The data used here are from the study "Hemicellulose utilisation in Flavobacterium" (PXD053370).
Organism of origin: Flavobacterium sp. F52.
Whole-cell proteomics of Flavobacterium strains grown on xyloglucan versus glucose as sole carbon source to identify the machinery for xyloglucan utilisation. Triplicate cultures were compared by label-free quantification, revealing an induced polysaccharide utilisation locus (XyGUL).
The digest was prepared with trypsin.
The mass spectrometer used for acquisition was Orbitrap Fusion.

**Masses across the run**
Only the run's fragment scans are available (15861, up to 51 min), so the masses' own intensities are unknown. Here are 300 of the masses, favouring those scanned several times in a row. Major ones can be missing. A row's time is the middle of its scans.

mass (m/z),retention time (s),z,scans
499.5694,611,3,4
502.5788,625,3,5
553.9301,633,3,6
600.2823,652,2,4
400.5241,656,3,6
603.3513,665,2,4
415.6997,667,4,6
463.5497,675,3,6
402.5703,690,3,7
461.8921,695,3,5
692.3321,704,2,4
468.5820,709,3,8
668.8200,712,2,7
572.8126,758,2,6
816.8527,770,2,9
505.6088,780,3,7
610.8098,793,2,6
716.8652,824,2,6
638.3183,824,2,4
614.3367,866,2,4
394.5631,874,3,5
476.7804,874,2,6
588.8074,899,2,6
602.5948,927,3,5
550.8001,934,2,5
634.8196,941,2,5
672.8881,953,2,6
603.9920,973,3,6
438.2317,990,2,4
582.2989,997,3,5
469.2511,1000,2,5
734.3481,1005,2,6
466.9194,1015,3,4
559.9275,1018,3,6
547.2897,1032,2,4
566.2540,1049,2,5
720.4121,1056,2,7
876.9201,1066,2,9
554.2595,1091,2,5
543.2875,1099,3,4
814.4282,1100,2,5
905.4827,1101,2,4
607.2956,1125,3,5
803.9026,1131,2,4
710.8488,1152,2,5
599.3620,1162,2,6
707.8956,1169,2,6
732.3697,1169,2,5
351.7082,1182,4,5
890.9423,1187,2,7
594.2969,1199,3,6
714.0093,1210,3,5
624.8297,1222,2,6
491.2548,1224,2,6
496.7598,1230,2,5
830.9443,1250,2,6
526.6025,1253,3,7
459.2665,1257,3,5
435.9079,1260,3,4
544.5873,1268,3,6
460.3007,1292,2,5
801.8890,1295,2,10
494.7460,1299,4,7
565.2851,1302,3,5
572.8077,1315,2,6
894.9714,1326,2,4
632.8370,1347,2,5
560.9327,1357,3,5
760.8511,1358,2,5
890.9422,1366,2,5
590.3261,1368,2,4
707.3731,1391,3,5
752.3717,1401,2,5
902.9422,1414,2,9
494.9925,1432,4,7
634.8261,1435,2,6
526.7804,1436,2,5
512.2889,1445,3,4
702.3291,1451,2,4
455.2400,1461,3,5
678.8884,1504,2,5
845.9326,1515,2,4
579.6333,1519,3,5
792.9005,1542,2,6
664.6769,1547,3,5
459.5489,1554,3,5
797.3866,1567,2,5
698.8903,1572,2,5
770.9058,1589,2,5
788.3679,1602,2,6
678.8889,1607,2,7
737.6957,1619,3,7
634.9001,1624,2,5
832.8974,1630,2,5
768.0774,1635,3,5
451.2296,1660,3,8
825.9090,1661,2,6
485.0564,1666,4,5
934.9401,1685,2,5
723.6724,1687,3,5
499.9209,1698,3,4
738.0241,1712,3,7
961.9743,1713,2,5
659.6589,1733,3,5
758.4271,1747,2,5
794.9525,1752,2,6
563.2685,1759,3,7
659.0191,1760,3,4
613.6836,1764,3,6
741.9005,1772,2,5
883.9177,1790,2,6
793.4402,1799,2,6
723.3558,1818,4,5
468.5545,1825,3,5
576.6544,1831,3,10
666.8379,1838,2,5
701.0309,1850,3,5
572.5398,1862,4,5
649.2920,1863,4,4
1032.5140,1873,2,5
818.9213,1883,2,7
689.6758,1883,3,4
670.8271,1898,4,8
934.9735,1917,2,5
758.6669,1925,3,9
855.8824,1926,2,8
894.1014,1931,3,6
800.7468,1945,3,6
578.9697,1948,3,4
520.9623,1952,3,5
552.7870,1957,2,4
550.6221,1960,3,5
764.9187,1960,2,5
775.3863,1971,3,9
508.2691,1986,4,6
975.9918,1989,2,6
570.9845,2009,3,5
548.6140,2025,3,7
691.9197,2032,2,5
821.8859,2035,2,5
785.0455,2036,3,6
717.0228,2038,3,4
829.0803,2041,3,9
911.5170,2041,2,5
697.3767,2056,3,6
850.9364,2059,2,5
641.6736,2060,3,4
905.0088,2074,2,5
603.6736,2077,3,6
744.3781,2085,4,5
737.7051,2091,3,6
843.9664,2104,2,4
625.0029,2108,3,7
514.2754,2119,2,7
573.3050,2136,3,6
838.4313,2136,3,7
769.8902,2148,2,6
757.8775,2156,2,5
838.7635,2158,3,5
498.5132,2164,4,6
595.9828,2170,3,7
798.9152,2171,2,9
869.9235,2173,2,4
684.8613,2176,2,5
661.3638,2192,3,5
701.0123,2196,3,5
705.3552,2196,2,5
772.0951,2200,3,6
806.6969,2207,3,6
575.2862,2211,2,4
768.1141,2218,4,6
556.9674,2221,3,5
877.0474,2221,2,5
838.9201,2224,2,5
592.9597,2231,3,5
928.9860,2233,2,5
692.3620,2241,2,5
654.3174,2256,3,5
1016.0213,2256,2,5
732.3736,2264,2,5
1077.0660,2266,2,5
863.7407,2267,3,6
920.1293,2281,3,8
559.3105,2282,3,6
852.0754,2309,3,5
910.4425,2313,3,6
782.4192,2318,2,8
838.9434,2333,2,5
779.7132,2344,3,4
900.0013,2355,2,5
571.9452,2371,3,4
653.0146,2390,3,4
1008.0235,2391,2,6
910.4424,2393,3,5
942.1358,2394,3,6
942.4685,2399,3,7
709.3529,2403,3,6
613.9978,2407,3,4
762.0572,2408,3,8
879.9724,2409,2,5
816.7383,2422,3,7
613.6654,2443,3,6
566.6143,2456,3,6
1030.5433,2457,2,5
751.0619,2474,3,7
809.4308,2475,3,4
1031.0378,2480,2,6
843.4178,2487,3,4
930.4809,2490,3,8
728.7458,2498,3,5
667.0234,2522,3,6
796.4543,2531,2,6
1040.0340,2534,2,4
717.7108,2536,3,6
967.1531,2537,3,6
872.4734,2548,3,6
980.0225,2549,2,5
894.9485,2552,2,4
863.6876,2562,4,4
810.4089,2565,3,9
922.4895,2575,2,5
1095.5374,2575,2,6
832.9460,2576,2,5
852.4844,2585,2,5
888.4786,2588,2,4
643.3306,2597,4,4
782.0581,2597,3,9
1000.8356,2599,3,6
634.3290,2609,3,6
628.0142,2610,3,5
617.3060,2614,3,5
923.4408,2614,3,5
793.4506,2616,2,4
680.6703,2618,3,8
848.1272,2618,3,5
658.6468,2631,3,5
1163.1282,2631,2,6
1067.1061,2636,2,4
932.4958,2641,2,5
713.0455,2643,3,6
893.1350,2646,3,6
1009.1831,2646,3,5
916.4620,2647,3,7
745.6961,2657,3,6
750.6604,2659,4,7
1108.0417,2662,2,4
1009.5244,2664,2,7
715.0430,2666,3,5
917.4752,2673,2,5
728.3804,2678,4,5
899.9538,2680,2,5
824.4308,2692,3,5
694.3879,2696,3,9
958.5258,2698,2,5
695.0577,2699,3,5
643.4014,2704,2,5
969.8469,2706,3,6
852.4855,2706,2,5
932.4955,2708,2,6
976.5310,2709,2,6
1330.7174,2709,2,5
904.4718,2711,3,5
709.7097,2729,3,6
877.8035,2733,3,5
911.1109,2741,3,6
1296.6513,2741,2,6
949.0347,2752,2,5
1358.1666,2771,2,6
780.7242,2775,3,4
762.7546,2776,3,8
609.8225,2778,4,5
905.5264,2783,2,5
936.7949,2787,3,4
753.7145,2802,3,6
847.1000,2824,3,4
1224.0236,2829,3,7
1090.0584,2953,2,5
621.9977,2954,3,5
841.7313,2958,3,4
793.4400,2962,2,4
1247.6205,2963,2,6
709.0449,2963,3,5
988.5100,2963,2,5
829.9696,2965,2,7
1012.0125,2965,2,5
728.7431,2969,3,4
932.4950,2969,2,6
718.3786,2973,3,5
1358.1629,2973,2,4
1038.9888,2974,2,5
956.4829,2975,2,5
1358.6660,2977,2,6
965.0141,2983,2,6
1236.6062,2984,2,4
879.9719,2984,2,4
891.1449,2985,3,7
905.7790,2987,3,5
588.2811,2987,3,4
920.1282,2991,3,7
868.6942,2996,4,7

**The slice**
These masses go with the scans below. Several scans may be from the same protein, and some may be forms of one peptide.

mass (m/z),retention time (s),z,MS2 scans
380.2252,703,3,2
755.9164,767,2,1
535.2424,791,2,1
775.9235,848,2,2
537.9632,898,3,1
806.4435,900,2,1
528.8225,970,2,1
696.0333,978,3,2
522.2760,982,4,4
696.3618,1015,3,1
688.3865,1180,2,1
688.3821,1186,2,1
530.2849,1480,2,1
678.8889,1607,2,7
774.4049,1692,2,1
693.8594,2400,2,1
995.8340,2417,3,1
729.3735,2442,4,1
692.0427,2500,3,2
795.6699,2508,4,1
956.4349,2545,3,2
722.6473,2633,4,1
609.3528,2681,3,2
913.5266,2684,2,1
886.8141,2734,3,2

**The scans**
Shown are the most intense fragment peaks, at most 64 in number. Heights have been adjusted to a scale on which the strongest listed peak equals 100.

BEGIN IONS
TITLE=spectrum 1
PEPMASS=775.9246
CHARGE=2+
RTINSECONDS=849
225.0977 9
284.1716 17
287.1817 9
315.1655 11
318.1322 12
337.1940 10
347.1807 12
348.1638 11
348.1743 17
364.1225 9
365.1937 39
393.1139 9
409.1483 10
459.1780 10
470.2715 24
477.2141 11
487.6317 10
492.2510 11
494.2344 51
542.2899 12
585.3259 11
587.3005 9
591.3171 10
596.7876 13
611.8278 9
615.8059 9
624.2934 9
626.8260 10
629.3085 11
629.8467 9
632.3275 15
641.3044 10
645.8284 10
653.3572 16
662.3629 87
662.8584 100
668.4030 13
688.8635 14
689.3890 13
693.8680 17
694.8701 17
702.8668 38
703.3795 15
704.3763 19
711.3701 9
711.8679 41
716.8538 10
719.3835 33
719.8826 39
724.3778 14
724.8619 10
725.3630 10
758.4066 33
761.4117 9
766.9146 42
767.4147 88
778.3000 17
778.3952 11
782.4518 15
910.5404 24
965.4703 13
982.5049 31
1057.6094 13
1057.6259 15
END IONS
Potential peptides: {"INHEFKNVVVSHK": "firm"}
From: 30S ribosomal protein S1 (NU08_2357, A0A444VYS3, Flavobacterium anhuiense)
Fragment annotation:
mz,ion
225.0977,int. SH
284.1716,y2
337.1940,a3
347.1807,b3-H2O
348.1638,b3-NH3
365.1937,b3
470.2715,y4
477.2141,b4-NH3
494.2344,b4
585.3259,y10-NH3²⁺
641.3044,b5
653.3572,y11-H2O²⁺
662.3629,y11²⁺
662.8584,y11²⁺ M+1
668.4030,y6
693.8680,b12-H2O²⁺
702.8668,b12²⁺
719.3835,y12²⁺
719.8826,y12²⁺ M+1
766.9146,precursor-H2O²⁺
767.4147,precursor-NH3²⁺
782.4518,y7
910.5404,y8
965.4703,b8-NH3
982.5049,b8
1057.6094,y9

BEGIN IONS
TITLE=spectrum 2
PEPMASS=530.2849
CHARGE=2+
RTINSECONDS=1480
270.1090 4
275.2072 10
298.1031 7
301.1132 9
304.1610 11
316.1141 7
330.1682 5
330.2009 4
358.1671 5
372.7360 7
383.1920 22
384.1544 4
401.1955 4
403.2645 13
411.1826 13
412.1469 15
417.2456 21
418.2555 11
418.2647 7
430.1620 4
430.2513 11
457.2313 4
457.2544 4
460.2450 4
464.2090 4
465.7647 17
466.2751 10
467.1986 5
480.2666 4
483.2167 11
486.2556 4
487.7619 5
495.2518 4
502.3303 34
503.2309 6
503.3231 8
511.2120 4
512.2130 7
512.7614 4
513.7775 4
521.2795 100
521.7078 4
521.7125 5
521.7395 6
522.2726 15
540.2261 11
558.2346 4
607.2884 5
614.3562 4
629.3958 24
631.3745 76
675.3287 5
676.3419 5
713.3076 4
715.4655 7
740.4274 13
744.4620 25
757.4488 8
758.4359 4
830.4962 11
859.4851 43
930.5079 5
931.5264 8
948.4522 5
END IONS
Potential peptides: {"EADIEVQKK": "firm"}
From: 30S ribosomal protein S1 (NU08_2357, A0A444VYS3, Flavobacterium anhuiense)
Fragment annotation:
mz,ion
275.2072,y2
298.1031,b3-H2O
316.1141,b3
372.7360,y6²⁺
403.2645,y3
411.1826,b4-H2O
430.2513,y7²⁺
457.2313,b8²⁺
457.2544,y8-NH3²⁺
465.7647,y8²⁺
502.3303,y4
521.2795,precursor-H2O²⁺
540.2261,b5-H2O
558.2346,b5
614.3562,y5-NH3
631.3745,y5
744.4620,y6
859.4851,y7
930.5079,y8

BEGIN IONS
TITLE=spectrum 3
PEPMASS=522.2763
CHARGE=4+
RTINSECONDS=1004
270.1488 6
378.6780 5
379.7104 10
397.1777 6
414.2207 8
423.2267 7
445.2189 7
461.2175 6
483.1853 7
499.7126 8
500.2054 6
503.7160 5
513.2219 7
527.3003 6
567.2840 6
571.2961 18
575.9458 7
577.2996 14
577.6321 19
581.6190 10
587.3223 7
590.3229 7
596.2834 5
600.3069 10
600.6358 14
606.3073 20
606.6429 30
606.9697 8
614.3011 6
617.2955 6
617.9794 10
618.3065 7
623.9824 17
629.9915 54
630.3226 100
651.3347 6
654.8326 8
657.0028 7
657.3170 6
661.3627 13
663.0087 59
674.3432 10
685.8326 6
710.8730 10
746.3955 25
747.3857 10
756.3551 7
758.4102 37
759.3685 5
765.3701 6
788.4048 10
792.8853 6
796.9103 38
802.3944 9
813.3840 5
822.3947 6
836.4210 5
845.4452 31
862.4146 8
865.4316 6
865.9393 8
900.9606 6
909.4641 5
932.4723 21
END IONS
Potential peptides: {"VVASHTAIFREEEEKNVK": "good"}
From: 30S ribosomal protein S1 (NU08_2357, A0A444VYS3, Flavobacterium anhuiense)
Fragment annotation:
mz,ion
397.1777,int. ASHT
577.2996,y14³⁺
577.6321,y14³⁺ M+1
606.3073,y15³⁺
606.6429,y15³⁺ M+1
614.3011,b16³⁺
629.9915,y16³⁺
630.3226,y16³⁺ M+1
663.0087,y17³⁺
710.8730,y11²⁺
746.3955,y6
788.4048,y13-NH3²⁺
796.9103,y13²⁺
865.4316,y14²⁺
865.9393,y14²⁺ M+1

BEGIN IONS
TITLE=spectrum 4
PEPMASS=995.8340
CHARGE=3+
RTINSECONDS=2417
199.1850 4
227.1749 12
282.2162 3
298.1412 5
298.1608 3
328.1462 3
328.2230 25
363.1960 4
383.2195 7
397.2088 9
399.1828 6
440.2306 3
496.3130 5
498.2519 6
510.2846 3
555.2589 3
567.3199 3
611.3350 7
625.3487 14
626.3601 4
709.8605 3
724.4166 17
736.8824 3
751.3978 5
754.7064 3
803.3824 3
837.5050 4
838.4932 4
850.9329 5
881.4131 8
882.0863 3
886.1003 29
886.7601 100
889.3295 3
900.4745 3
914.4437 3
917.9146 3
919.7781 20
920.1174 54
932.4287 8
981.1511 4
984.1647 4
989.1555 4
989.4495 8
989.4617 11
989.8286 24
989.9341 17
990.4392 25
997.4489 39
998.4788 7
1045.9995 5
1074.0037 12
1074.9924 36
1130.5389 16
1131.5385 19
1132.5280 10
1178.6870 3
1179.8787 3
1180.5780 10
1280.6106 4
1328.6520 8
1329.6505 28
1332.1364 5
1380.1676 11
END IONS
Potential peptides: {"LINQGMILGMSAFVYRSEDSKTFYSK": "speculative"}
From: a variant or close relative of Leucine--tRNA ligase (leuS, A0ABY0M2Y6, Flavobacterium anhuiense), if the peptide is right
Fragment annotation:
mz,ion
227.1749,b2
397.2088,y3
914.4437,y15²⁺
989.8286,precursor-H2O³⁺
1329.6505,y11-H2O
1380.1676,y24²⁺

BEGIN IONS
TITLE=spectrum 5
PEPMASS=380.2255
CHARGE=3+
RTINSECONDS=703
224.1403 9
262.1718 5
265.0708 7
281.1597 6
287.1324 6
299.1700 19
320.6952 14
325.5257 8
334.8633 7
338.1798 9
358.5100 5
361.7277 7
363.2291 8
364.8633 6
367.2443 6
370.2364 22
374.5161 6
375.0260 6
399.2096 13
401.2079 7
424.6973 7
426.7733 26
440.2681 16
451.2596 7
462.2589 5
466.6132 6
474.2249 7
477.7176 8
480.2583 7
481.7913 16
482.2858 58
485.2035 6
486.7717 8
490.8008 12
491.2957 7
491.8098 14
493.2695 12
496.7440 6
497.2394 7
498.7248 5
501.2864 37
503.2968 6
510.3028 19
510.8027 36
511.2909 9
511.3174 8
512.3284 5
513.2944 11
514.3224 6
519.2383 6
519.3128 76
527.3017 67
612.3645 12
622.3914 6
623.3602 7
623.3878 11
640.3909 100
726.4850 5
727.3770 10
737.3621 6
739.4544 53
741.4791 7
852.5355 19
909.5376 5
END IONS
Potential peptides: {"TGQLVLSHRK": "firm"}
From: 30S ribosomal protein S1 (NU08_2357, A0A444VYS3, Flavobacterium anhuiense)
Fragment annotation:
mz,ion
287.1324,b3
299.1700,int. GQL
320.6952,y5²⁺
338.1798,int. LSH
370.2364,y6²⁺
426.7733,y7²⁺
440.2681,y3
481.7913,y8-H2O²⁺
482.2858,y8-NH3²⁺
490.8008,y8²⁺
510.3028,y9-H2O²⁺
510.8027,y9-NH3²⁺
519.3128,y9²⁺
527.3017,y4
612.3645,b6
623.3602,y5-NH3
640.3909,y5
739.4544,y6
852.5355,y7

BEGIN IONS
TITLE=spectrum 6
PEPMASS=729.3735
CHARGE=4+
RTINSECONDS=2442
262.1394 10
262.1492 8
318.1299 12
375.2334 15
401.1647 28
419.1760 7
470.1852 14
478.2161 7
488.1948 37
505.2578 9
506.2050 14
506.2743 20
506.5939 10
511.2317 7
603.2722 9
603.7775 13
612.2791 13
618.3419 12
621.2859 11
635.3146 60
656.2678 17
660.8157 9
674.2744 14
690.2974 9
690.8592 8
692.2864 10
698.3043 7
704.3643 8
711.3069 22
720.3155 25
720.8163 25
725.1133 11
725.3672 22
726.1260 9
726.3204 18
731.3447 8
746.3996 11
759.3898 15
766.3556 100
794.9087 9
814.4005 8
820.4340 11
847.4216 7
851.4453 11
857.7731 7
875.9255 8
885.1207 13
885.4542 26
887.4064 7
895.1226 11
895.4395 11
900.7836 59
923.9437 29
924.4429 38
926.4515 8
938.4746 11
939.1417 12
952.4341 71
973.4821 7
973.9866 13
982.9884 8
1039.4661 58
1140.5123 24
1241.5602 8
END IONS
Potential peptides: {"TIENPREEMLLAHFSTIWQIKDDK": "good"}
Fragment annotation:
mz,ion
262.1394,y2
505.2578,y4
506.5939,y12³⁺
618.3419,y5
690.8592,y11²⁺
725.1133,precursor-NH3⁴⁺
725.3672,precursor-NH3⁴⁺ M+1
746.3996,y6
759.3898,y12²⁺
794.9087,y13²⁺
851.4453,y14²⁺
857.7731,y21³⁺
875.9255,b15-H2O²⁺
885.1207,b22³⁺
885.4542,b22³⁺ M+1
900.7836,y22³⁺
926.4515,b16-H2O²⁺
938.4746,y23³⁺
952.4341,b8-NH3
982.9884,b17-H2O²⁺
Probable co-eluting peptide: TDTTSWMEMISR (2+, m/z 729.32): y2 262.1492, b3 318.1299, y3 375.2334, b4 419.1760, b5 506.2050, y4 506.2743, y5 635.3146, b6 692.2864, y6 766.3556, y8 1039.4661, y9 1140.5123, y10 1241.5602

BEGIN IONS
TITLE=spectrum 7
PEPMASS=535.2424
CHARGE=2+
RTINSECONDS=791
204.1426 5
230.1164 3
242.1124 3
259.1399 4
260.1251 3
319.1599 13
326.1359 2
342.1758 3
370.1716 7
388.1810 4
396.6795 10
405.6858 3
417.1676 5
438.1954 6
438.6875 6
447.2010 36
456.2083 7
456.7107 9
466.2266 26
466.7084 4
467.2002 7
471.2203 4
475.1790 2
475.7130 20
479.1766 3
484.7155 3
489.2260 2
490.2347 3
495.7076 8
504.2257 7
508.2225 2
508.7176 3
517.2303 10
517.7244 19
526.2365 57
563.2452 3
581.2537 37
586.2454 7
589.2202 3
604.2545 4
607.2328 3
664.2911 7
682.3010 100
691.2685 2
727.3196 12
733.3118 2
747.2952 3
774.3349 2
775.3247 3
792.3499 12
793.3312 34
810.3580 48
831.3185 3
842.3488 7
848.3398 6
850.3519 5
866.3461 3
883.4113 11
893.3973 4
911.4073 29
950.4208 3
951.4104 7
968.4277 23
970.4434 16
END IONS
Potential peptides: {"TGTQTDFDGK": "firm"}
From: a variant or close relative of TonB-linked outer membrane protein, SusC/RagA family (SAMN02927916_3564, A0ABY0M307, Flavobacterium anhuiense)
Fragment annotation:
mz,ion
242.1124,b3-H2O
260.1251,b3
319.1599,y3
370.1716,b4-H2O
388.1810,b4
396.6795,y7-H2O²⁺
405.6858,y7²⁺
447.2010,y8-H2O²⁺
456.2083,y8²⁺
466.2266,y4
471.2203,b5-H2O
475.7130,y9-H2O²⁺
479.1766,int. TDFD
484.7155,y9²⁺
489.2260,b5
526.2365,precursor-H2O²⁺
563.2452,y5-H2O
581.2537,y5
586.2454,b6-H2O
604.2545,b6
664.2911,y6-H2O
682.3010,y6
733.3118,b7-H2O
792.3499,y7-H2O
793.3312,y7-NH3
810.3580,y7
848.3398,b8-H2O
866.3461,b8
893.3973,y8-H2O
911.4073,y8
950.4208,y9-H2O
968.4277,y9

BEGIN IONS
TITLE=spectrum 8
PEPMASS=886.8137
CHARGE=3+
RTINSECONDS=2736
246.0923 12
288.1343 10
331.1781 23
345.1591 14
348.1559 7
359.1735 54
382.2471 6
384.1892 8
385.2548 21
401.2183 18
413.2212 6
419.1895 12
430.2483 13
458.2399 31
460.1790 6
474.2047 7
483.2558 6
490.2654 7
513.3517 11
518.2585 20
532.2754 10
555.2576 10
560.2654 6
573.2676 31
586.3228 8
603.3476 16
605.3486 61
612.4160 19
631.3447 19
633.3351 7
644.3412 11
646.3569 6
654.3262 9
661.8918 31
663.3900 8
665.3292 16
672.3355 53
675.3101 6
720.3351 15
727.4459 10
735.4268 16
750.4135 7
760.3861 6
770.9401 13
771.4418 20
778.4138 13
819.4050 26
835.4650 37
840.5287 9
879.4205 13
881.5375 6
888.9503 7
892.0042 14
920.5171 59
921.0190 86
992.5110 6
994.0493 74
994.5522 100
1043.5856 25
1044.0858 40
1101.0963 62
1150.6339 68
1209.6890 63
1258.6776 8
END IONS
Potential peptides: {"GGMIVDVFGIEAFLPGSQIDVKPIR": "firm"}
From: 30S ribosomal protein S1 (NU08_2357, A0A444VYS3, Flavobacterium anhuiense)
Fragment annotation:
mz,ion
246.0923,b3
331.1781,a4
348.1559,int. EAF
359.1735,b4
385.2548,y3
401.2183,int. GMIV
419.1895,int. DVFG
430.2483,a5
458.2399,b5
483.2558,int. PGSQI
513.3517,y4
555.2576,b6-H2O
573.2676,b6
605.3486,y11²⁺
612.4160,y5
644.3412,a7
654.3262,b7-H2O
661.8918,y12²⁺
672.3355,b7
727.4459,y6
735.4268,y13²⁺
770.9401,y14²⁺
771.4418,y14²⁺ M+1
819.4050,b8
835.4650,y15²⁺
840.5287,y7
892.0042,y16²⁺
920.5171,y17²⁺
921.0190,y17²⁺ M+1
994.0493,y18²⁺
994.5522,y18²⁺ M+1
1043.5856,y19²⁺
1044.0858,y19²⁺ M+1
1101.0963,y20²⁺
1150.6339,y21²⁺
1209.6890,y11

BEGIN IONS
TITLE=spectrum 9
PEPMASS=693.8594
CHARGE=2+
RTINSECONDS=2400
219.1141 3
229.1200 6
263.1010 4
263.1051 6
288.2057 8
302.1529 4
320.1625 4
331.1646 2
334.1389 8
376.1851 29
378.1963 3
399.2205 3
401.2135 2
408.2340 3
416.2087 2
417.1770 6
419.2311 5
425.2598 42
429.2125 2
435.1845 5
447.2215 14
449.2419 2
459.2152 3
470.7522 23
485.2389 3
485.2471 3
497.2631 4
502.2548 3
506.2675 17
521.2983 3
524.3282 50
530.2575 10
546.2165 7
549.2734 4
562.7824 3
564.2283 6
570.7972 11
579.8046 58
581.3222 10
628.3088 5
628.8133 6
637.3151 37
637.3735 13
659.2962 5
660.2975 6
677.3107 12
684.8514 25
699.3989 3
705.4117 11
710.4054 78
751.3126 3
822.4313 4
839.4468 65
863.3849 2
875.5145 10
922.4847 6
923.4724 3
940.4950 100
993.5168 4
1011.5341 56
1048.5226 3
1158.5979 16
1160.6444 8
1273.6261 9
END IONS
Potential peptides: {"IDFATEWVHLR": "firm"}
From: Phosphomannomutase (NU08_2765, A0A444VX39, Flavobacterium anhuiense)
Fragment annotation:
mz,ion
229.1200,b2
263.1010,int. DF
334.1389,int. DFA
376.1851,b3
408.2340,y3-NH3
417.1770,int. TEW
425.2598,y3
429.2125,b4-H2O
435.1845,int. DFAT
447.2215,b4
470.7522,y7²⁺
497.2631,y8-H2O²⁺
506.2675,y8²⁺
524.3282,y4
530.2575,b5-H2O
570.7972,y9-H2O²⁺
579.8046,y9²⁺
628.3088,y10-H2O²⁺
628.8133,y10-H2O²⁺ M+1
637.3151,y10²⁺
659.2962,b6-H2O
677.3107,b6
684.8514,precursor-H2O²⁺
710.4054,y5
839.4468,y6
863.3849,b7
922.4847,y7-H2O
923.4724,y7-NH3
940.4950,y7
993.5168,y8-H2O
1011.5341,y8
1158.5979,y9
1273.6261,y10

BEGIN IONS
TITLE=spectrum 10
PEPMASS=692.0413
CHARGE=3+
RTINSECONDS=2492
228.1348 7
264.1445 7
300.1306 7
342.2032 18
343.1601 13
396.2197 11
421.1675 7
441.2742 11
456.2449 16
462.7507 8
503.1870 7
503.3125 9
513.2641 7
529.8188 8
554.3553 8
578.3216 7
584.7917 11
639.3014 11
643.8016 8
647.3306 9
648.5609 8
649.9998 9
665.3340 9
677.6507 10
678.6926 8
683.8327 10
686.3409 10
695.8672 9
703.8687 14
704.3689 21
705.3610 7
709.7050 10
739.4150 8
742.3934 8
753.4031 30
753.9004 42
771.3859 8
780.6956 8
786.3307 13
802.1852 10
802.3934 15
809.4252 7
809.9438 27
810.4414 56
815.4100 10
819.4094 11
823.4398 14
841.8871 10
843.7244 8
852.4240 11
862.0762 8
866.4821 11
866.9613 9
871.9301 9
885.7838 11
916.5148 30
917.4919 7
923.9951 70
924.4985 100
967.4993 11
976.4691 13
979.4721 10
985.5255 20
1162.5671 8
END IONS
Potential peptides: {"NLDLIVLNSLQDEGAGFKK": "good"}
Fragment annotation:
mz,ion
228.1348,b2
342.2032,int. LDL
343.1601,b3
441.2742,int. DLIV
456.2449,b4
647.3306,y12²⁺
703.8687,y13²⁺
704.3689,y13²⁺ M+1
753.4031,y14²⁺
753.9004,y14²⁺ M+1
809.9438,y15²⁺
866.4821,y16²⁺
923.9951,y17²⁺
924.4985,y17²⁺ M+1
979.4721,y9
1162.5671,y11-NH3

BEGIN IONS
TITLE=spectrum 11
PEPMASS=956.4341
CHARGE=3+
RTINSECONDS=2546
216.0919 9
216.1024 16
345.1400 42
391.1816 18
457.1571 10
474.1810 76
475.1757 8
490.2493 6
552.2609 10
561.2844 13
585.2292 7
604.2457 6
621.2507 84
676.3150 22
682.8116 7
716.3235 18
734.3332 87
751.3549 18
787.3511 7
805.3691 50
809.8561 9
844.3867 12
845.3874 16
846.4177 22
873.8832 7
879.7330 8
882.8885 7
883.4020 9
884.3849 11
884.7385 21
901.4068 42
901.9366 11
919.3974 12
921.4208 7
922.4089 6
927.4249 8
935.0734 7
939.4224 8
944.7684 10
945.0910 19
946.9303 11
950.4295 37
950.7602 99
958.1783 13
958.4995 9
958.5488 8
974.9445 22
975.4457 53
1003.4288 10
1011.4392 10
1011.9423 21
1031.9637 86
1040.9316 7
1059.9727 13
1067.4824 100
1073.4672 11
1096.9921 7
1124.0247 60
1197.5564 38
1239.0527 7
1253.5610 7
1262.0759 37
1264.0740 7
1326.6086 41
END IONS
Potential peptides: {"SQEEFLANFNWHNFQEGIDAVDEK": "firm"}
From: 30S ribosomal protein S1 (NU08_2357, A0A444VYS3, Flavobacterium anhuiense)
Fragment annotation:
mz,ion
345.1400,b3
391.1816,y3
457.1571,b4-NH3
474.1810,b4
490.2493,y4
552.2609,y10²⁺
561.2844,y5
621.2507,b5
676.3150,y6
682.8116,y12²⁺
716.3235,b6-H2O
734.3332,b6
751.3549,y13²⁺
787.3511,b7-H2O
805.3691,b7
844.3867,y14²⁺
846.4177,y8
873.8832,b14-H2O²⁺
882.8885,b14²⁺
884.7385,y22³⁺
901.4068,y15²⁺
927.4249,y23³⁺
950.4295,precursor-H2O³⁺
950.7602,precursor-NH3³⁺
974.9445,y16²⁺
1011.4392,b16²⁺
1011.9423,b16²⁺ M+1
1031.9637,y17²⁺
1067.4824,y18²⁺
1124.0247,y19²⁺
1197.5564,y20²⁺
1239.0527,b21²⁺
1253.5610,y21-NH3²⁺
1262.0759,y21²⁺
1326.6086,y22²⁺

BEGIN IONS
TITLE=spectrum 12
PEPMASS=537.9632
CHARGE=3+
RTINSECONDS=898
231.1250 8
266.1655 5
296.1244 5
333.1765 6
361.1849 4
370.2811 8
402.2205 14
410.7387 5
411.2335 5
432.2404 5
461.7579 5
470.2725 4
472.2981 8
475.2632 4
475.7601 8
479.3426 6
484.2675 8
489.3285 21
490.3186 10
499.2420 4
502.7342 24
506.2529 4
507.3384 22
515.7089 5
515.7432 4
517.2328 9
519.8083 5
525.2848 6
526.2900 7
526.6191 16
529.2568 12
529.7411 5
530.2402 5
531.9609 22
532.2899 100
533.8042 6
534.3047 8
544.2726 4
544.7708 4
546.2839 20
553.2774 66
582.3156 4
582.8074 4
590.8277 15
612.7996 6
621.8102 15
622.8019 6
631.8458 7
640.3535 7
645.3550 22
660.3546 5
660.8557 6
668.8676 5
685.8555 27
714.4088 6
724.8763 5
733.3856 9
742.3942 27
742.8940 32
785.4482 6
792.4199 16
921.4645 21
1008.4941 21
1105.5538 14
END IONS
Potential peptides: {"KIKHPSEFVNVGEK": "firm"}
From: 30S ribosomal protein S1 (NU08_2357, A0A444VYS3, Flavobacterium anhuiense)
Fragment annotation:
mz,ion
333.1765,y3
361.1849,int. FVN
370.2811,b3
402.2205,b7-NH3²⁺
410.7387,b7²⁺
432.2404,y4
475.2632,b8-H2O²⁺
475.7601,b8-NH3²⁺
479.3426,a4
484.2675,b8²⁺
489.3285,b4-H2O
490.3186,b4-NH3
507.3384,b4
525.2848,b9-NH3²⁺
529.2568,y5-NH3
531.9609,precursor-H2O³⁺
532.2899,precursor-NH3³⁺
533.8042,b9²⁺
534.3047,b9²⁺ M+1
544.2726,y10-H2O²⁺
544.7708,y10-NH3²⁺
546.2839,y5
553.2774,y10²⁺
582.3156,b10-NH3²⁺
590.8277,b10²⁺
612.7996,y11-H2O²⁺
621.8102,y11²⁺
631.8458,b11-NH3²⁺
640.3535,b11²⁺
645.3550,y6
660.3546,b12-NH3²⁺
660.8557,b12-NH3²⁺ M+1
668.8676,b12²⁺
685.8555,y12²⁺
724.8763,b13-NH3²⁺
733.3856,b13²⁺
742.3942,y13²⁺
742.8940,y13²⁺ M+1
792.4199,y7
921.4645,y8
1008.4941,y9
1105.5538,y10

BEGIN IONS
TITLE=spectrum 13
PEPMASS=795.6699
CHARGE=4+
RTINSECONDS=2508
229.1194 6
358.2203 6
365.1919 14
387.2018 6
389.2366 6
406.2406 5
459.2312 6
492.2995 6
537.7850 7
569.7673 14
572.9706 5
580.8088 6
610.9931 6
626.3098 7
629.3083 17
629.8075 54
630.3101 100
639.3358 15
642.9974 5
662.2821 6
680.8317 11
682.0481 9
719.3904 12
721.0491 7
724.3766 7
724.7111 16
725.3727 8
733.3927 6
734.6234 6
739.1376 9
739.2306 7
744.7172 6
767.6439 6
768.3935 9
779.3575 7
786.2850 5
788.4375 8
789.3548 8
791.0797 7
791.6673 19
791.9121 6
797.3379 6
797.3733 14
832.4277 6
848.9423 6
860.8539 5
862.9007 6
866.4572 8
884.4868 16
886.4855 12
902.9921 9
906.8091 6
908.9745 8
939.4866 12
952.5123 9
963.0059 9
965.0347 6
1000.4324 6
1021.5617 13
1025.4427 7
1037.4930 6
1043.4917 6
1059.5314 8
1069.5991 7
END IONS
Potential peptides: {"INHPSEVLELDQKLNVVILDFDDEKTR": "good"}
From: 30S ribosomal protein S1 (NU08_2357, A0A444VYS3, Flavobacterium anhuiense)
Fragment annotation:
mz,ion
365.1919,b3
569.7673,y9²⁺
626.3098,y10²⁺
630.3101,y5-H2O
721.0491,y18³⁺
725.3727,y12²⁺
902.9921,y15²⁺
906.8091,y23³⁺
965.0347,b17²⁺
1021.5617,b18²⁺
1025.4427,y8
1069.5991,b19-NH3²⁺

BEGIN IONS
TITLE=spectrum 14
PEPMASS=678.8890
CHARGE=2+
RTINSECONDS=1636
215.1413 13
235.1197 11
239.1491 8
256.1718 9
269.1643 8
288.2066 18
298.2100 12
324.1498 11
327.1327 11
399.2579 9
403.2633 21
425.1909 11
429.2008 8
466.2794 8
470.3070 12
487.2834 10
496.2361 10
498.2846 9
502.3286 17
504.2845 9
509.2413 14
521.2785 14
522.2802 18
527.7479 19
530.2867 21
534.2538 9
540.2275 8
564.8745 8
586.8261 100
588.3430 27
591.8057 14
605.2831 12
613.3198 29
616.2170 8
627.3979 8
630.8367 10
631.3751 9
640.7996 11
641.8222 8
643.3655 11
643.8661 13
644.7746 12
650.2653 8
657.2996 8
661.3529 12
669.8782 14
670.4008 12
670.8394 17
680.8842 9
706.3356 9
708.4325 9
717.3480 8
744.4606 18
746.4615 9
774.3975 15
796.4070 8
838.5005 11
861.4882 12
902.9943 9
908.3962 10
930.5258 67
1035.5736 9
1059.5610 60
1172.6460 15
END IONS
Relative to scan 2, this peptide measures about 297.21 Da heavier. The peaks in common include that scan's y3, y4, y5, y6 and y8. Shifted by that mass: that scan's b3 to 613.3198 (b6 here).
Potential peptides: {"ALIEADIEVQKK": "firm"}
From: 30S ribosomal protein S1 (NU08_2357, A0A444VYS3, Flavobacterium anhuiense)
Fragment annotation:
mz,ion
298.2100,b3
403.2633,y3
498.2846,b5
502.3286,y4
521.2785,y9-H2O²⁺
530.2867,y9²⁺
586.8261,y10²⁺
613.3198,b6
631.3751,y5
643.3655,y11²⁺
643.8661,y11²⁺ M+1
669.8782,precursor-H2O²⁺
744.4606,y6
930.5258,y8
1059.5610,y9
1172.6460,y10

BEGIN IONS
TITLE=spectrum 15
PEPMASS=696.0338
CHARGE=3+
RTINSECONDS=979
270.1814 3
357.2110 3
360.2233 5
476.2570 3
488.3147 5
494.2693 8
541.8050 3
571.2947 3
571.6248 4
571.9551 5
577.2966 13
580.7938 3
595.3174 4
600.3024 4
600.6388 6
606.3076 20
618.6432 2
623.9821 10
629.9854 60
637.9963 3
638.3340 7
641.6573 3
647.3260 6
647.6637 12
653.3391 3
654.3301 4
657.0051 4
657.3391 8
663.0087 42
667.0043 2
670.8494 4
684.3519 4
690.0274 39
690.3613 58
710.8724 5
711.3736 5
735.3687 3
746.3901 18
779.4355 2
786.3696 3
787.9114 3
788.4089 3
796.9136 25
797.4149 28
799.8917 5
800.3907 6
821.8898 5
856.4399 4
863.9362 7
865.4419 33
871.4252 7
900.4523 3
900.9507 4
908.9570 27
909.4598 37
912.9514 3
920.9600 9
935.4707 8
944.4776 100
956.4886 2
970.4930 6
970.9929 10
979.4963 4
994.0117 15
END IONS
The same neutral mass as scan 3, at another charge and at about the same time. Shared peaks include scan 3's y11²⁺, y13²⁺, y14²⁺, y15³⁺, y16³⁺ and y17³⁺.
Potential peptides: {"VVASHTAIFREEEEKNVK": "firm"}
From: 30S ribosomal protein S1 (NU08_2357, A0A444VYS3, Flavobacterium anhuiense)
Fragment annotation:
mz,ion
270.1814,b3
357.2110,b4
360.2233,y3
476.2570,b5-H2O
488.3147,y4
494.2693,b5
541.8050,b10²⁺
580.7938,y9²⁺
595.3174,b6
606.3076,y15³⁺
629.9854,y16³⁺
654.3301,y10²⁺
663.0087,y17³⁺
670.8494,b12²⁺
690.0274,precursor-H2O³⁺
690.3613,precursor-NH3³⁺
710.8724,y11²⁺
711.3736,y11²⁺ M+1
735.3687,b13²⁺
779.4355,b8
787.9114,y13-H2O²⁺
788.4089,y13-H2O²⁺ M+1
796.9136,y13²⁺
797.4149,y13²⁺ M+1
799.8917,b14²⁺
800.3907,b14²⁺ M+1
856.4399,y14-H2O²⁺
863.9362,b15²⁺
865.4419,y14²⁺
900.4523,y15-NH3²⁺
900.9507,y15-NH3²⁺ M+1
908.9570,y15²⁺
909.4598,y15²⁺ M+1
920.9600,b16²⁺
935.4707,y16-H2O²⁺
944.4776,y16²⁺
970.4930,b17²⁺
970.9929,b17²⁺ M+1
994.0117,y17²⁺

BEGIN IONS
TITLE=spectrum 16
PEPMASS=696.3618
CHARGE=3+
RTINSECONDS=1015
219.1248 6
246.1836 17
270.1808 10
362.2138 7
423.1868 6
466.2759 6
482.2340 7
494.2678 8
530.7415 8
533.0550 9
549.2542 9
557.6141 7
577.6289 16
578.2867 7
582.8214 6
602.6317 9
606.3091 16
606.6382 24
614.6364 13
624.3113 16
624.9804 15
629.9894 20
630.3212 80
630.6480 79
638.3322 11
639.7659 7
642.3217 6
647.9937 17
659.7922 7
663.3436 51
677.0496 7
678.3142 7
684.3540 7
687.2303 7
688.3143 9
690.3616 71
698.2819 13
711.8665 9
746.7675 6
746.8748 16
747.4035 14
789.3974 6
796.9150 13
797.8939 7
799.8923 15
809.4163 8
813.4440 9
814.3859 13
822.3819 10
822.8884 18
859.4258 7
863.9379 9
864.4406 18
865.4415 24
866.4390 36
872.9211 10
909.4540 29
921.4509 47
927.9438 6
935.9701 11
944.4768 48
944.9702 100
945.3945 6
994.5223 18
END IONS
Against scan 15, the neutral mass is about 0.98 Da heavier. Shared peaks include scan 15's b3, b5, b14²⁺ and b15²⁺. Shifted by that mass, divided by the ion's charge: that scan's b16²⁺ to 921.4509, y15²⁺ to 909.4540, y15³⁺ to 606.6382, y16²⁺ to 944.9702, y17³⁺ to 663.3436.
Potential peptides: {"VVASHTAIFREEEEKN(deam)VK": "fair"}
From: 30S ribosomal protein S1 (NU08_2357, A0A444VYS3, Flavobacterium anhuiense), if the peptide is right
Fragment annotation:
mz,ion
246.1836,y2
270.1808,b3
466.2759,a5
494.2678,b5
606.6382,y15³⁺
663.3436,y17³⁺
690.3616,precursor-H2O³⁺
746.8748,y12²⁺
799.8923,b14²⁺
863.9379,b15²⁺
864.4406,b15²⁺ M+1
909.4540,y15²⁺
921.4509,b16²⁺
935.9701,y16-H2O²⁺
944.9702,y16²⁺

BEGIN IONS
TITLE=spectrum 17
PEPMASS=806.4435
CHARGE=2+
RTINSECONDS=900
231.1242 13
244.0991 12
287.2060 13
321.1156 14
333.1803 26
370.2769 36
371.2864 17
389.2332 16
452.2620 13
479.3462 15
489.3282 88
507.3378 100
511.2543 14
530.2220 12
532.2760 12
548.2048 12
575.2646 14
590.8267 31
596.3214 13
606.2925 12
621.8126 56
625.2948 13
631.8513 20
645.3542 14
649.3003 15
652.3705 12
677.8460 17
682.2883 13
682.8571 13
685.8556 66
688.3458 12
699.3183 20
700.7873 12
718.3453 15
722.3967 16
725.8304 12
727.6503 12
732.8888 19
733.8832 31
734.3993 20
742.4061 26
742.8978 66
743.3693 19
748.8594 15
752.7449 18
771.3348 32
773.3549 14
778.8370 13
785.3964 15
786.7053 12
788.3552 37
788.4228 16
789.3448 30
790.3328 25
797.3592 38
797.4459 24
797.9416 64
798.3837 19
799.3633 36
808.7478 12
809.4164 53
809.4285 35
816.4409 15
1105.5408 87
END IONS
Same neutral mass as scan 12, in a different charge state and at about the same time. Shared peaks include scan 12's b4, b10²⁺, y3, y6, y10, y11²⁺, y12²⁺ and y13²⁺.
Potential peptides: {"KIKHPSEFVNVGEK": "firm"}
From: 30S ribosomal protein S1 (NU08_2357, A0A444VYS3, Flavobacterium anhuiense)
Fragment annotation:
mz,ion
333.1803,y3
370.2769,b3
479.3462,a4
489.3282,b4-H2O
507.3378,b4
590.8267,b10²⁺
621.8126,y11²⁺
631.8513,b11-NH3²⁺
645.3542,y6
685.8556,y12²⁺
733.8832,y13-NH3²⁺
742.4061,y13²⁺
797.4459,precursor-H2O²⁺
797.9416,precursor-NH3²⁺
1105.5408,y10

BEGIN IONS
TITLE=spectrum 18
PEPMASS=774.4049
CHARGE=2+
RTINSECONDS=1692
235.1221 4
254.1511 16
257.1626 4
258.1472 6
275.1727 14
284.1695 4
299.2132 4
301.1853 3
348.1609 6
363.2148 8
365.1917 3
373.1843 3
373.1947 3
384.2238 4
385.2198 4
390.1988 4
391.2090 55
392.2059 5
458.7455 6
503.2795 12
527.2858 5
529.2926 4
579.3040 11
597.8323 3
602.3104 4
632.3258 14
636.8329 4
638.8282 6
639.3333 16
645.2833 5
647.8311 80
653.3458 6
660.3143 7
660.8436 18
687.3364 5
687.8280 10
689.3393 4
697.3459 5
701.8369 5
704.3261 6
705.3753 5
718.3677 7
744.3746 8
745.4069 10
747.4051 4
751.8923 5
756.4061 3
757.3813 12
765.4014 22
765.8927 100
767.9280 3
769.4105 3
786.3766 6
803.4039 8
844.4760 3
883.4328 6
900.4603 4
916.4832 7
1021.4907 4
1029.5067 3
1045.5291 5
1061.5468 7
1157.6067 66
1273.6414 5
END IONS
Potential peptides: {"(+26)-INHPSEVLELDQK": "fair"}
From: 30S ribosomal protein S1 (NU08_2357, A0A444VYS3, Flavobacterium anhuiense), if the peptide is right
Fragment annotation:
mz,ion
254.1511,b2
257.1626,y2-H2O
258.1472,y2-NH3
275.1727,y2
363.2148,a3
373.1947,b3-H2O
390.1988,y3
391.2090,b3
458.7455,b8²⁺
503.2795,y4
579.3040,y10²⁺
632.3258,y5
638.8282,y11-H2O²⁺
639.3333,y11-NH3²⁺
647.8311,y11²⁺
704.3261,b6
745.4069,y6
765.4014,precursor-H2O²⁺
765.8927,precursor-NH3²⁺
786.3766,b7-NH3
803.4039,b7
844.4760,y7
916.4832,b8
1045.5291,b9
1157.6067,y10
1273.6414,b11

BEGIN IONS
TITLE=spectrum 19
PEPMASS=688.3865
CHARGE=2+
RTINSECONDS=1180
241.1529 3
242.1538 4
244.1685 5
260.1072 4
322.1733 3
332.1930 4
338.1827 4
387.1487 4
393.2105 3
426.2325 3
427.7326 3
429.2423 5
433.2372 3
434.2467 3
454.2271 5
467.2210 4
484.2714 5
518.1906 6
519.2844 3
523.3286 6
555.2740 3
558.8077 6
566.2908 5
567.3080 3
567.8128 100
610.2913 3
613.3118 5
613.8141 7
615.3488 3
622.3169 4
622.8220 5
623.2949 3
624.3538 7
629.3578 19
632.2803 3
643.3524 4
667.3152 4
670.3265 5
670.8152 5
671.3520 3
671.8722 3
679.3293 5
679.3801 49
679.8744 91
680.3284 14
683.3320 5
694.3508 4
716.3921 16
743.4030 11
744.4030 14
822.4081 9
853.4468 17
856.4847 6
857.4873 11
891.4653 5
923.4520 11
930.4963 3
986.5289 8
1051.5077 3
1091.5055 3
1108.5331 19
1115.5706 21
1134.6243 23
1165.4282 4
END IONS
Potential peptides: {"QLPALHSTVGQPK": "firm"}
From: UBA/THIF-type NAD/FAD binding protein (NU08_2342, A0A444VZ35, Flavobacterium anhuiense)
Fragment annotation:
mz,ion
242.1538,b2
244.1685,y2
322.1733,b3-NH3
338.1827,int. LHS
393.2105,b4-NH3
429.2423,y4
519.2844,y10²⁺
523.3286,b5
558.8077,y11-H2O²⁺
567.8128,y11²⁺
615.3488,y12-H2O²⁺
624.3538,y12²⁺
629.3578,y6
643.3524,b6-NH3
679.3801,precursor-H2O²⁺
679.8744,precursor-NH3²⁺
716.3921,y7
853.4468,y8
930.4963,b9-NH3
986.5289,b10-H2O
1115.5706,b11-NH3
1134.6243,y11

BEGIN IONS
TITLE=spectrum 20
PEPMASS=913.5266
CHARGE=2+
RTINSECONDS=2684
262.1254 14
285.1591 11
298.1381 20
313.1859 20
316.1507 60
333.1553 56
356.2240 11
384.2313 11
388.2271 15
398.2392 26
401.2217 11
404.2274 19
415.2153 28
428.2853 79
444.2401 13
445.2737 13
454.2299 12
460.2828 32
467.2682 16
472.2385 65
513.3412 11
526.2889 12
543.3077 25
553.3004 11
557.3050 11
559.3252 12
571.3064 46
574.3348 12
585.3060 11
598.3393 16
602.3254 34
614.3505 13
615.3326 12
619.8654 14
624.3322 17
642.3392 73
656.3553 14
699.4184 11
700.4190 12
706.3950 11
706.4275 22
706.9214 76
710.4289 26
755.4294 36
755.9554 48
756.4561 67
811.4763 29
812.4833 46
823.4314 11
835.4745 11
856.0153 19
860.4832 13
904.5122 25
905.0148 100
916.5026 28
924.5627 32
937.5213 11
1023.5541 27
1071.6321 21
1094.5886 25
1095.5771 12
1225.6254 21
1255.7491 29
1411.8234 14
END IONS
Potential peptides: {"DSLVGVALFLTHLANKK": "firm"}
From: Phosphomannomutase (NU08_2765, A0A444VX39, Flavobacterium anhuiense)
Fragment annotation:
mz,ion
298.1381,b3-H2O
316.1507,b3
415.2153,b4
454.2299,b5-H2O
460.2828,y4
472.2385,b5
553.3004,b6-H2O
571.3064,b6
614.3505,a7
619.8654,y11-NH3²⁺
624.3322,b7-H2O
642.3392,b7
706.4275,y13²⁺
710.4289,y6
755.4294,b8
755.9554,y14²⁺
756.4561,y14²⁺ M+1
811.4763,y7
856.0153,y16²⁺
904.5122,precursor-H2O²⁺
905.0148,precursor-NH3²⁺
924.5627,y8
1071.6321,y9
1255.7491,y11
1411.8234,y13

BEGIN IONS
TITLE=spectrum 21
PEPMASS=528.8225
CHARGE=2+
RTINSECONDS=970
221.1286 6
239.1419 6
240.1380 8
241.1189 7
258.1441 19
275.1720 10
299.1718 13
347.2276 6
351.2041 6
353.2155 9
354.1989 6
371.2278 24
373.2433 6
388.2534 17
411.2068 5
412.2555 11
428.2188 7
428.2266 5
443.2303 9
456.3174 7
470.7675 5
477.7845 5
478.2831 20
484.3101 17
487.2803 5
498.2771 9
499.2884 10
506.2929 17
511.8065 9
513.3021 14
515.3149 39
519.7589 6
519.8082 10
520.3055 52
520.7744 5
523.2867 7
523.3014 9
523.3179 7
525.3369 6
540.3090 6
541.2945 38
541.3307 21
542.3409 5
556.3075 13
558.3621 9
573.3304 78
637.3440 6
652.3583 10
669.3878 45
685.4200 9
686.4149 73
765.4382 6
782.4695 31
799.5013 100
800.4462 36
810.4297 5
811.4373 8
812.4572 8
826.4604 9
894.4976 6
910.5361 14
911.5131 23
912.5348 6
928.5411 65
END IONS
Potential peptides: {"KEIIGQLQK": "firm"}
From: 30S ribosomal protein S1 (NU08_2357, A0A444VYS3, Flavobacterium anhuiense)
Fragment annotation:
mz,ion
240.1380,b2-H2O
241.1189,b2-NH3
258.1441,b2
275.1720,y2
299.1718,int. IGQ
353.2155,b3-H2O
354.1989,b3-NH3
371.2278,b3
388.2534,y3
412.2555,int. IIGQ
456.3174,a4
484.3101,b4
499.2884,y4-NH3
519.8082,precursor-H2O²⁺
520.3055,precursor-NH3²⁺
523.3179,b5-H2O
541.3307,b5
556.3075,y5-NH3
573.3304,y5
652.3583,b6-NH3
669.3878,b6
686.4149,y6
765.4382,b7-NH3
782.4695,b7
799.5013,y7
910.5361,b8
911.5131,y8-NH3
928.5411,y8

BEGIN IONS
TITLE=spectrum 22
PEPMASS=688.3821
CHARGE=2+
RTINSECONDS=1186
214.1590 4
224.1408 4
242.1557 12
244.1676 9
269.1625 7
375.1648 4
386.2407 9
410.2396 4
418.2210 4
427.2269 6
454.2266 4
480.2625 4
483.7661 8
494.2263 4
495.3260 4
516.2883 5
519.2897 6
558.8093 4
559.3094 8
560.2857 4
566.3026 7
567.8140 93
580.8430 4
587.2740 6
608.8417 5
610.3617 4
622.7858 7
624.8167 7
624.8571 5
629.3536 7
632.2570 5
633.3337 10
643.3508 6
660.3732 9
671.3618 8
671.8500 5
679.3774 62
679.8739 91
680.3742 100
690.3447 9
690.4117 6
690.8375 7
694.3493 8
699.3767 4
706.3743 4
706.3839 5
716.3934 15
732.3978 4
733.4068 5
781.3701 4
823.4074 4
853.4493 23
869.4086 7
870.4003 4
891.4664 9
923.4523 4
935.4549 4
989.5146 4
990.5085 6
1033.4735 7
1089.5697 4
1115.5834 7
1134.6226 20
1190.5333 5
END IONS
The same precursor as scan 19 and at about the same time. Recurring here: scan 19's y2, y6, y7, y8, y10²⁺, y11 and y11²⁺.
Potential peptides: {"QLPALHSTVGQPK": "firm"}
From: UBA/THIF-type NAD/FAD binding protein (NU08_2342, A0A444VZ35, Flavobacterium anhuiense)
Fragment annotation:
mz,ion
214.1590,a2
224.1408,b2-H2O
244.1676,y2
410.2396,b4
418.2210,y8-H2O²⁺
427.2269,y8²⁺
483.7661,y9²⁺
519.2897,y10²⁺
558.8093,y11-H2O²⁺
559.3094,y11-NH3²⁺
567.8140,y11²⁺
629.3536,y6
643.3508,b6-NH3
660.3732,b6
679.3774,precursor-H2O²⁺
679.8739,precursor-NH3²⁺
680.3742,precursor-NH3²⁺ M+1
699.3767,y7-NH3
716.3934,y7
853.4493,y8
1115.5834,b11-NH3
1134.6226,y11

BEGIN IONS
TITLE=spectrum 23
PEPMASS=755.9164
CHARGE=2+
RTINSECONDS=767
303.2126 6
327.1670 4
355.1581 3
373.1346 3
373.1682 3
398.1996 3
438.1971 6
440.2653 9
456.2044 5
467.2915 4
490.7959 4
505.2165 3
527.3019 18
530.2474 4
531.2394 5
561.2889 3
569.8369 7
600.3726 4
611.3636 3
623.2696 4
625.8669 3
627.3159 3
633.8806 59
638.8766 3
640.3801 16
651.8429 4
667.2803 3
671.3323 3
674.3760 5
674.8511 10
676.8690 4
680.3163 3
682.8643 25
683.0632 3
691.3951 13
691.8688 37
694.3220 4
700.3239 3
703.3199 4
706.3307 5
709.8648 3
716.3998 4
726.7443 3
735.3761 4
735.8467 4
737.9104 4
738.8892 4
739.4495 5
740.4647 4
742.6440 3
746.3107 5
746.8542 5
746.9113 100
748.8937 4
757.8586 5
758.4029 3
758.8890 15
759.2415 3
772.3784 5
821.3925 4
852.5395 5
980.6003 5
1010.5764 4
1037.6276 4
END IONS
Against scan 5, this peptide measures about 372.16 Da heavier. Recurring here: scan 5's y3, y4, y5, y6, y7 and y8²⁺.
Potential peptides: {"EDKTGQLVLSHRK": "firm"}
From: 30S ribosomal protein S1 (NU08_2357, A0A444VYS3, Flavobacterium anhuiense)
Fragment annotation:
mz,ion
303.2126,y2
355.1581,b3-H2O
373.1682,b3
440.2653,y3
456.2044,b4-H2O
490.7959,y8²⁺
527.3019,y4
531.2394,b5
569.8369,y10²⁺
633.8806,y11²⁺
640.3801,y5
682.8643,b12²⁺
691.3951,y12²⁺
739.4495,y6
746.9113,precursor-H2O²⁺
772.3784,b7
852.5395,y7
980.6003,y8
1037.6276,y9

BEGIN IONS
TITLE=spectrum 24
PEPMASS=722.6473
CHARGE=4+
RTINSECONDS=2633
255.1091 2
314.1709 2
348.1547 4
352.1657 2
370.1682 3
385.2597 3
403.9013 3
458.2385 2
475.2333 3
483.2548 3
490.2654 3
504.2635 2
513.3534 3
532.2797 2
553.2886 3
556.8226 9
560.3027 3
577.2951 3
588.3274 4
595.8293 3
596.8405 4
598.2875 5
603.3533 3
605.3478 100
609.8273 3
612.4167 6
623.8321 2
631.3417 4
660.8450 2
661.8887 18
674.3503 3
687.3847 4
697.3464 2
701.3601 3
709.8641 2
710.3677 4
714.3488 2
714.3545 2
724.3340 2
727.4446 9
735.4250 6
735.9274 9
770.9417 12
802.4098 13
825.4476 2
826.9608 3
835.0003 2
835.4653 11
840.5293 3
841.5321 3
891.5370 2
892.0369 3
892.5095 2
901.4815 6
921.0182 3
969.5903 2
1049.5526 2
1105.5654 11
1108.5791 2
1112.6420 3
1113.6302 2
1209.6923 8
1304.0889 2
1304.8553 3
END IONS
Relative to scan 8, the neutral mass is about 229.14 Da heavier. Recurring here: scan 8's y6, y7, y11, y11²⁺, y12²⁺, y13²⁺, y14²⁺ and y15²⁺. Moved by the same mass: scan 8's b3 to 475.2333 (b5 here), b5 to 687.3847 (b7 here), b6 to 802.4098 (b8 here), b7 to 901.4815 (b9 here).
Potential peptides: {"TKGGMIVDVFGIEAFLPGSQIDVKPIR": "firm"}
From: 30S ribosomal protein S1 (NU08_2357, A0A444VYS3, Flavobacterium anhuiense)
Fragment annotation:
mz,ion
314.1709,int. VDV
348.1547,int. EAF
370.1682,int. PGSQ
385.2597,y3
403.9013,y11³⁺
475.2333,b5
483.2548,int. PGSQI
513.3534,y4
553.2886,b11²⁺
556.8226,y10²⁺
596.8405,y11-NH3²⁺
605.3478,y11²⁺
609.8273,b12²⁺
612.4167,y5
661.8887,y12²⁺
674.3503,b13²⁺
687.3847,b7
701.3601,b14-NH3²⁺
709.8641,b14²⁺
727.4446,y6
735.4250,y13²⁺
735.9274,y13²⁺ M+1
770.9417,y14²⁺
802.4098,b8
826.9608,y15-NH3²⁺
835.4653,y15²⁺
840.5293,y7
841.5321,y7 M+1
901.4815,b9
1105.5654,b11
1112.6420,y10
1209.6923,y11

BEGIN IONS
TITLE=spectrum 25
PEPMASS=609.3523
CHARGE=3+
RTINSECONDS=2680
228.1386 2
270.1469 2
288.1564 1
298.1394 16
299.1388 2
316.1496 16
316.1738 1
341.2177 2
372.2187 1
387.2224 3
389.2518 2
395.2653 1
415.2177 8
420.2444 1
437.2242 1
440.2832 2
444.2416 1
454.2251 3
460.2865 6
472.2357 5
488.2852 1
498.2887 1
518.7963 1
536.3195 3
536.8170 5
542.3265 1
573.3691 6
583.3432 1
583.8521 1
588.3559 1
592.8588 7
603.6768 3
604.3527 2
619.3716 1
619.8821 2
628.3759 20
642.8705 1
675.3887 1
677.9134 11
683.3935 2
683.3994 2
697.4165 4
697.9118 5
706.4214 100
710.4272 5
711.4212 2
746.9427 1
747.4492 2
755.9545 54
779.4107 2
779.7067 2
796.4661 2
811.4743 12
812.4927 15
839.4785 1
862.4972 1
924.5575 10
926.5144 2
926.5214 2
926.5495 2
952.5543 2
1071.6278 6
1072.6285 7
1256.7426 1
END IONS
The same neutral mass as scan 20, at another charge and at about the same time. Shared peaks include scan 20's b5, y4, y6, y7, y8, y9, y13²⁺ and y14²⁺.
Potential peptides: {"DSLVGVALFLTHLANKK": "firm"}
From: Phosphomannomutase (NU08_2765, A0A444VX39, Flavobacterium anhuiense)
Fragment annotation:
mz,ion
288.1564,a3
298.1394,b3-H2O
316.1496,b3
341.2177,int. GVAL
372.2187,y3-NH3
387.2224,a4
389.2518,y3
415.2177,b4
444.2416,a5
454.2251,b5-H2O
460.2865,y4
472.2357,b5
536.3195,y9²⁺
573.3691,y5
583.8521,y10-H2O²⁺
592.8588,y10²⁺
603.6768,precursor-NH3³⁺
619.3716,y11-H2O²⁺
628.3759,y11²⁺
677.9134,y12²⁺
697.4165,y13-H2O²⁺
697.9118,y13-NH3²⁺
706.4214,y13²⁺
710.4272,y6
746.9427,y14-H2O²⁺
747.4492,y14-NH3²⁺
755.9545,y14²⁺
811.4743,y7
812.4927,y15²⁺
924.5575,y8
1071.6278,y9
1072.6285,y9 M+1

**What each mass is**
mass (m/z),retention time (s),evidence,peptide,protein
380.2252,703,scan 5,TGQLVLSHRK,30S ribosomal protein S1 (A0A444VYS3)
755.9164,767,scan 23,EDKTGQLVLSHRK,30S ribosomal protein S1 (A0A444VYS3)
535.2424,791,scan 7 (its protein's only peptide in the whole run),TGTQTDFDGK,"a variant or close relative of TonB-linked outer membrane protein, SusC/RagA family (A0ABY0M307) (rests on one peptide)"
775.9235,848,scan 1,INHEFKNVVVSHK,30S ribosomal protein S1 (A0A444VYS3)
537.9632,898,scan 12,KIKHPSEFVNVGEK,30S ribosomal protein S1 (A0A444VYS3)
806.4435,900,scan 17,KIKHPSEFVNVGEK,30S ribosomal protein S1 (A0A444VYS3)
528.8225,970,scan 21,KEIIGQLQK,30S ribosomal protein S1 (A0A444VYS3)
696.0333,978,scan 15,VVASHTAIFREEEEKNVK,30S ribosomal protein S1 (A0A444VYS3)
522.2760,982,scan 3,VVASHTAIFREEEEKNVK,30S ribosomal protein S1 (A0A444VYS3)
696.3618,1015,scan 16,VVASHTAIFREEEEKN(deam)VK (uncertain),"30S ribosomal protein S1 (A0A444VYS3), if the peptide is right"
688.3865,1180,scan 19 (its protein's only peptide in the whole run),QLPALHSTVGQPK,UBA/THIF-type NAD/FAD binding protein (A0A444VZ35) (rests on one peptide)
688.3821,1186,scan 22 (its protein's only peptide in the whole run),QLPALHSTVGQPK,UBA/THIF-type NAD/FAD binding protein (A0A444VZ35) (rests on one peptide)
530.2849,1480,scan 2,EADIEVQKK,30S ribosomal protein S1 (A0A444VYS3)
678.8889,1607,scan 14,ALIEADIEVQKK,30S ribosomal protein S1 (A0A444VYS3)
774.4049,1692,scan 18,(+26)-INHPSEVLELDQK (uncertain),"30S ribosomal protein S1 (A0A444VYS3), if the peptide is right"
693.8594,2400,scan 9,IDFATEWVHLR,Phosphomannomutase (A0A444VX39)
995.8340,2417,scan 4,LINQGMILGMSAFVYRSEDSKTFYSK (only a guess),"a variant or close relative of leuS, if the peptide is right"
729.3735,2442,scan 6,TIENPREEMLLAHFSTIWQIKDDK,-
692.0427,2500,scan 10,NLDLIVLNSLQDEGAGFKK,-
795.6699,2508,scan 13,INHPSEVLELDQKLNVVILDFDDEKTR,30S ribosomal protein S1 (A0A444VYS3)
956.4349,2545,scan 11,SQEEFLANFNWHNFQEGIDAVDEK,30S ribosomal protein S1 (A0A444VYS3)
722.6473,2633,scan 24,TKGGMIVDVFGIEAFLPGSQIDVKPIR,30S ribosomal protein S1 (A0A444VYS3)
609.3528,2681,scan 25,DSLVGVALFLTHLANKK,Phosphomannomutase (A0A444VX39)
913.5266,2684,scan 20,DSLVGVALFLTHLANKK,Phosphomannomutase (A0A444VX39)
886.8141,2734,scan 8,GGMIVDVFGIEAFLPGSQIDVKPIR,30S ribosomal protein S1 (A0A444VYS3)

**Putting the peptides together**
- Scans 1, 2, 3, 5, 8, 11, 12, 13, 14, 15, 17, 21, 23 and 24: 12 peptides of 30S ribosomal protein S1 (NU08_2357, A0A444VYS3, Flavobacterium anhuiense). These scans cover residues 7-30, 101-113, 141-167, 184-216, 253-279, 426-439 and 536-553 of its 591 residues. Scans 16 and 18 may belong here too.
- Scans 9, 20 and 25: 2 peptides of Phosphomannomutase (NU08_2765, A0A444VX39, Flavobacterium anhuiense). These scans cover residues 347-363 and 415-425 of its 462 residues.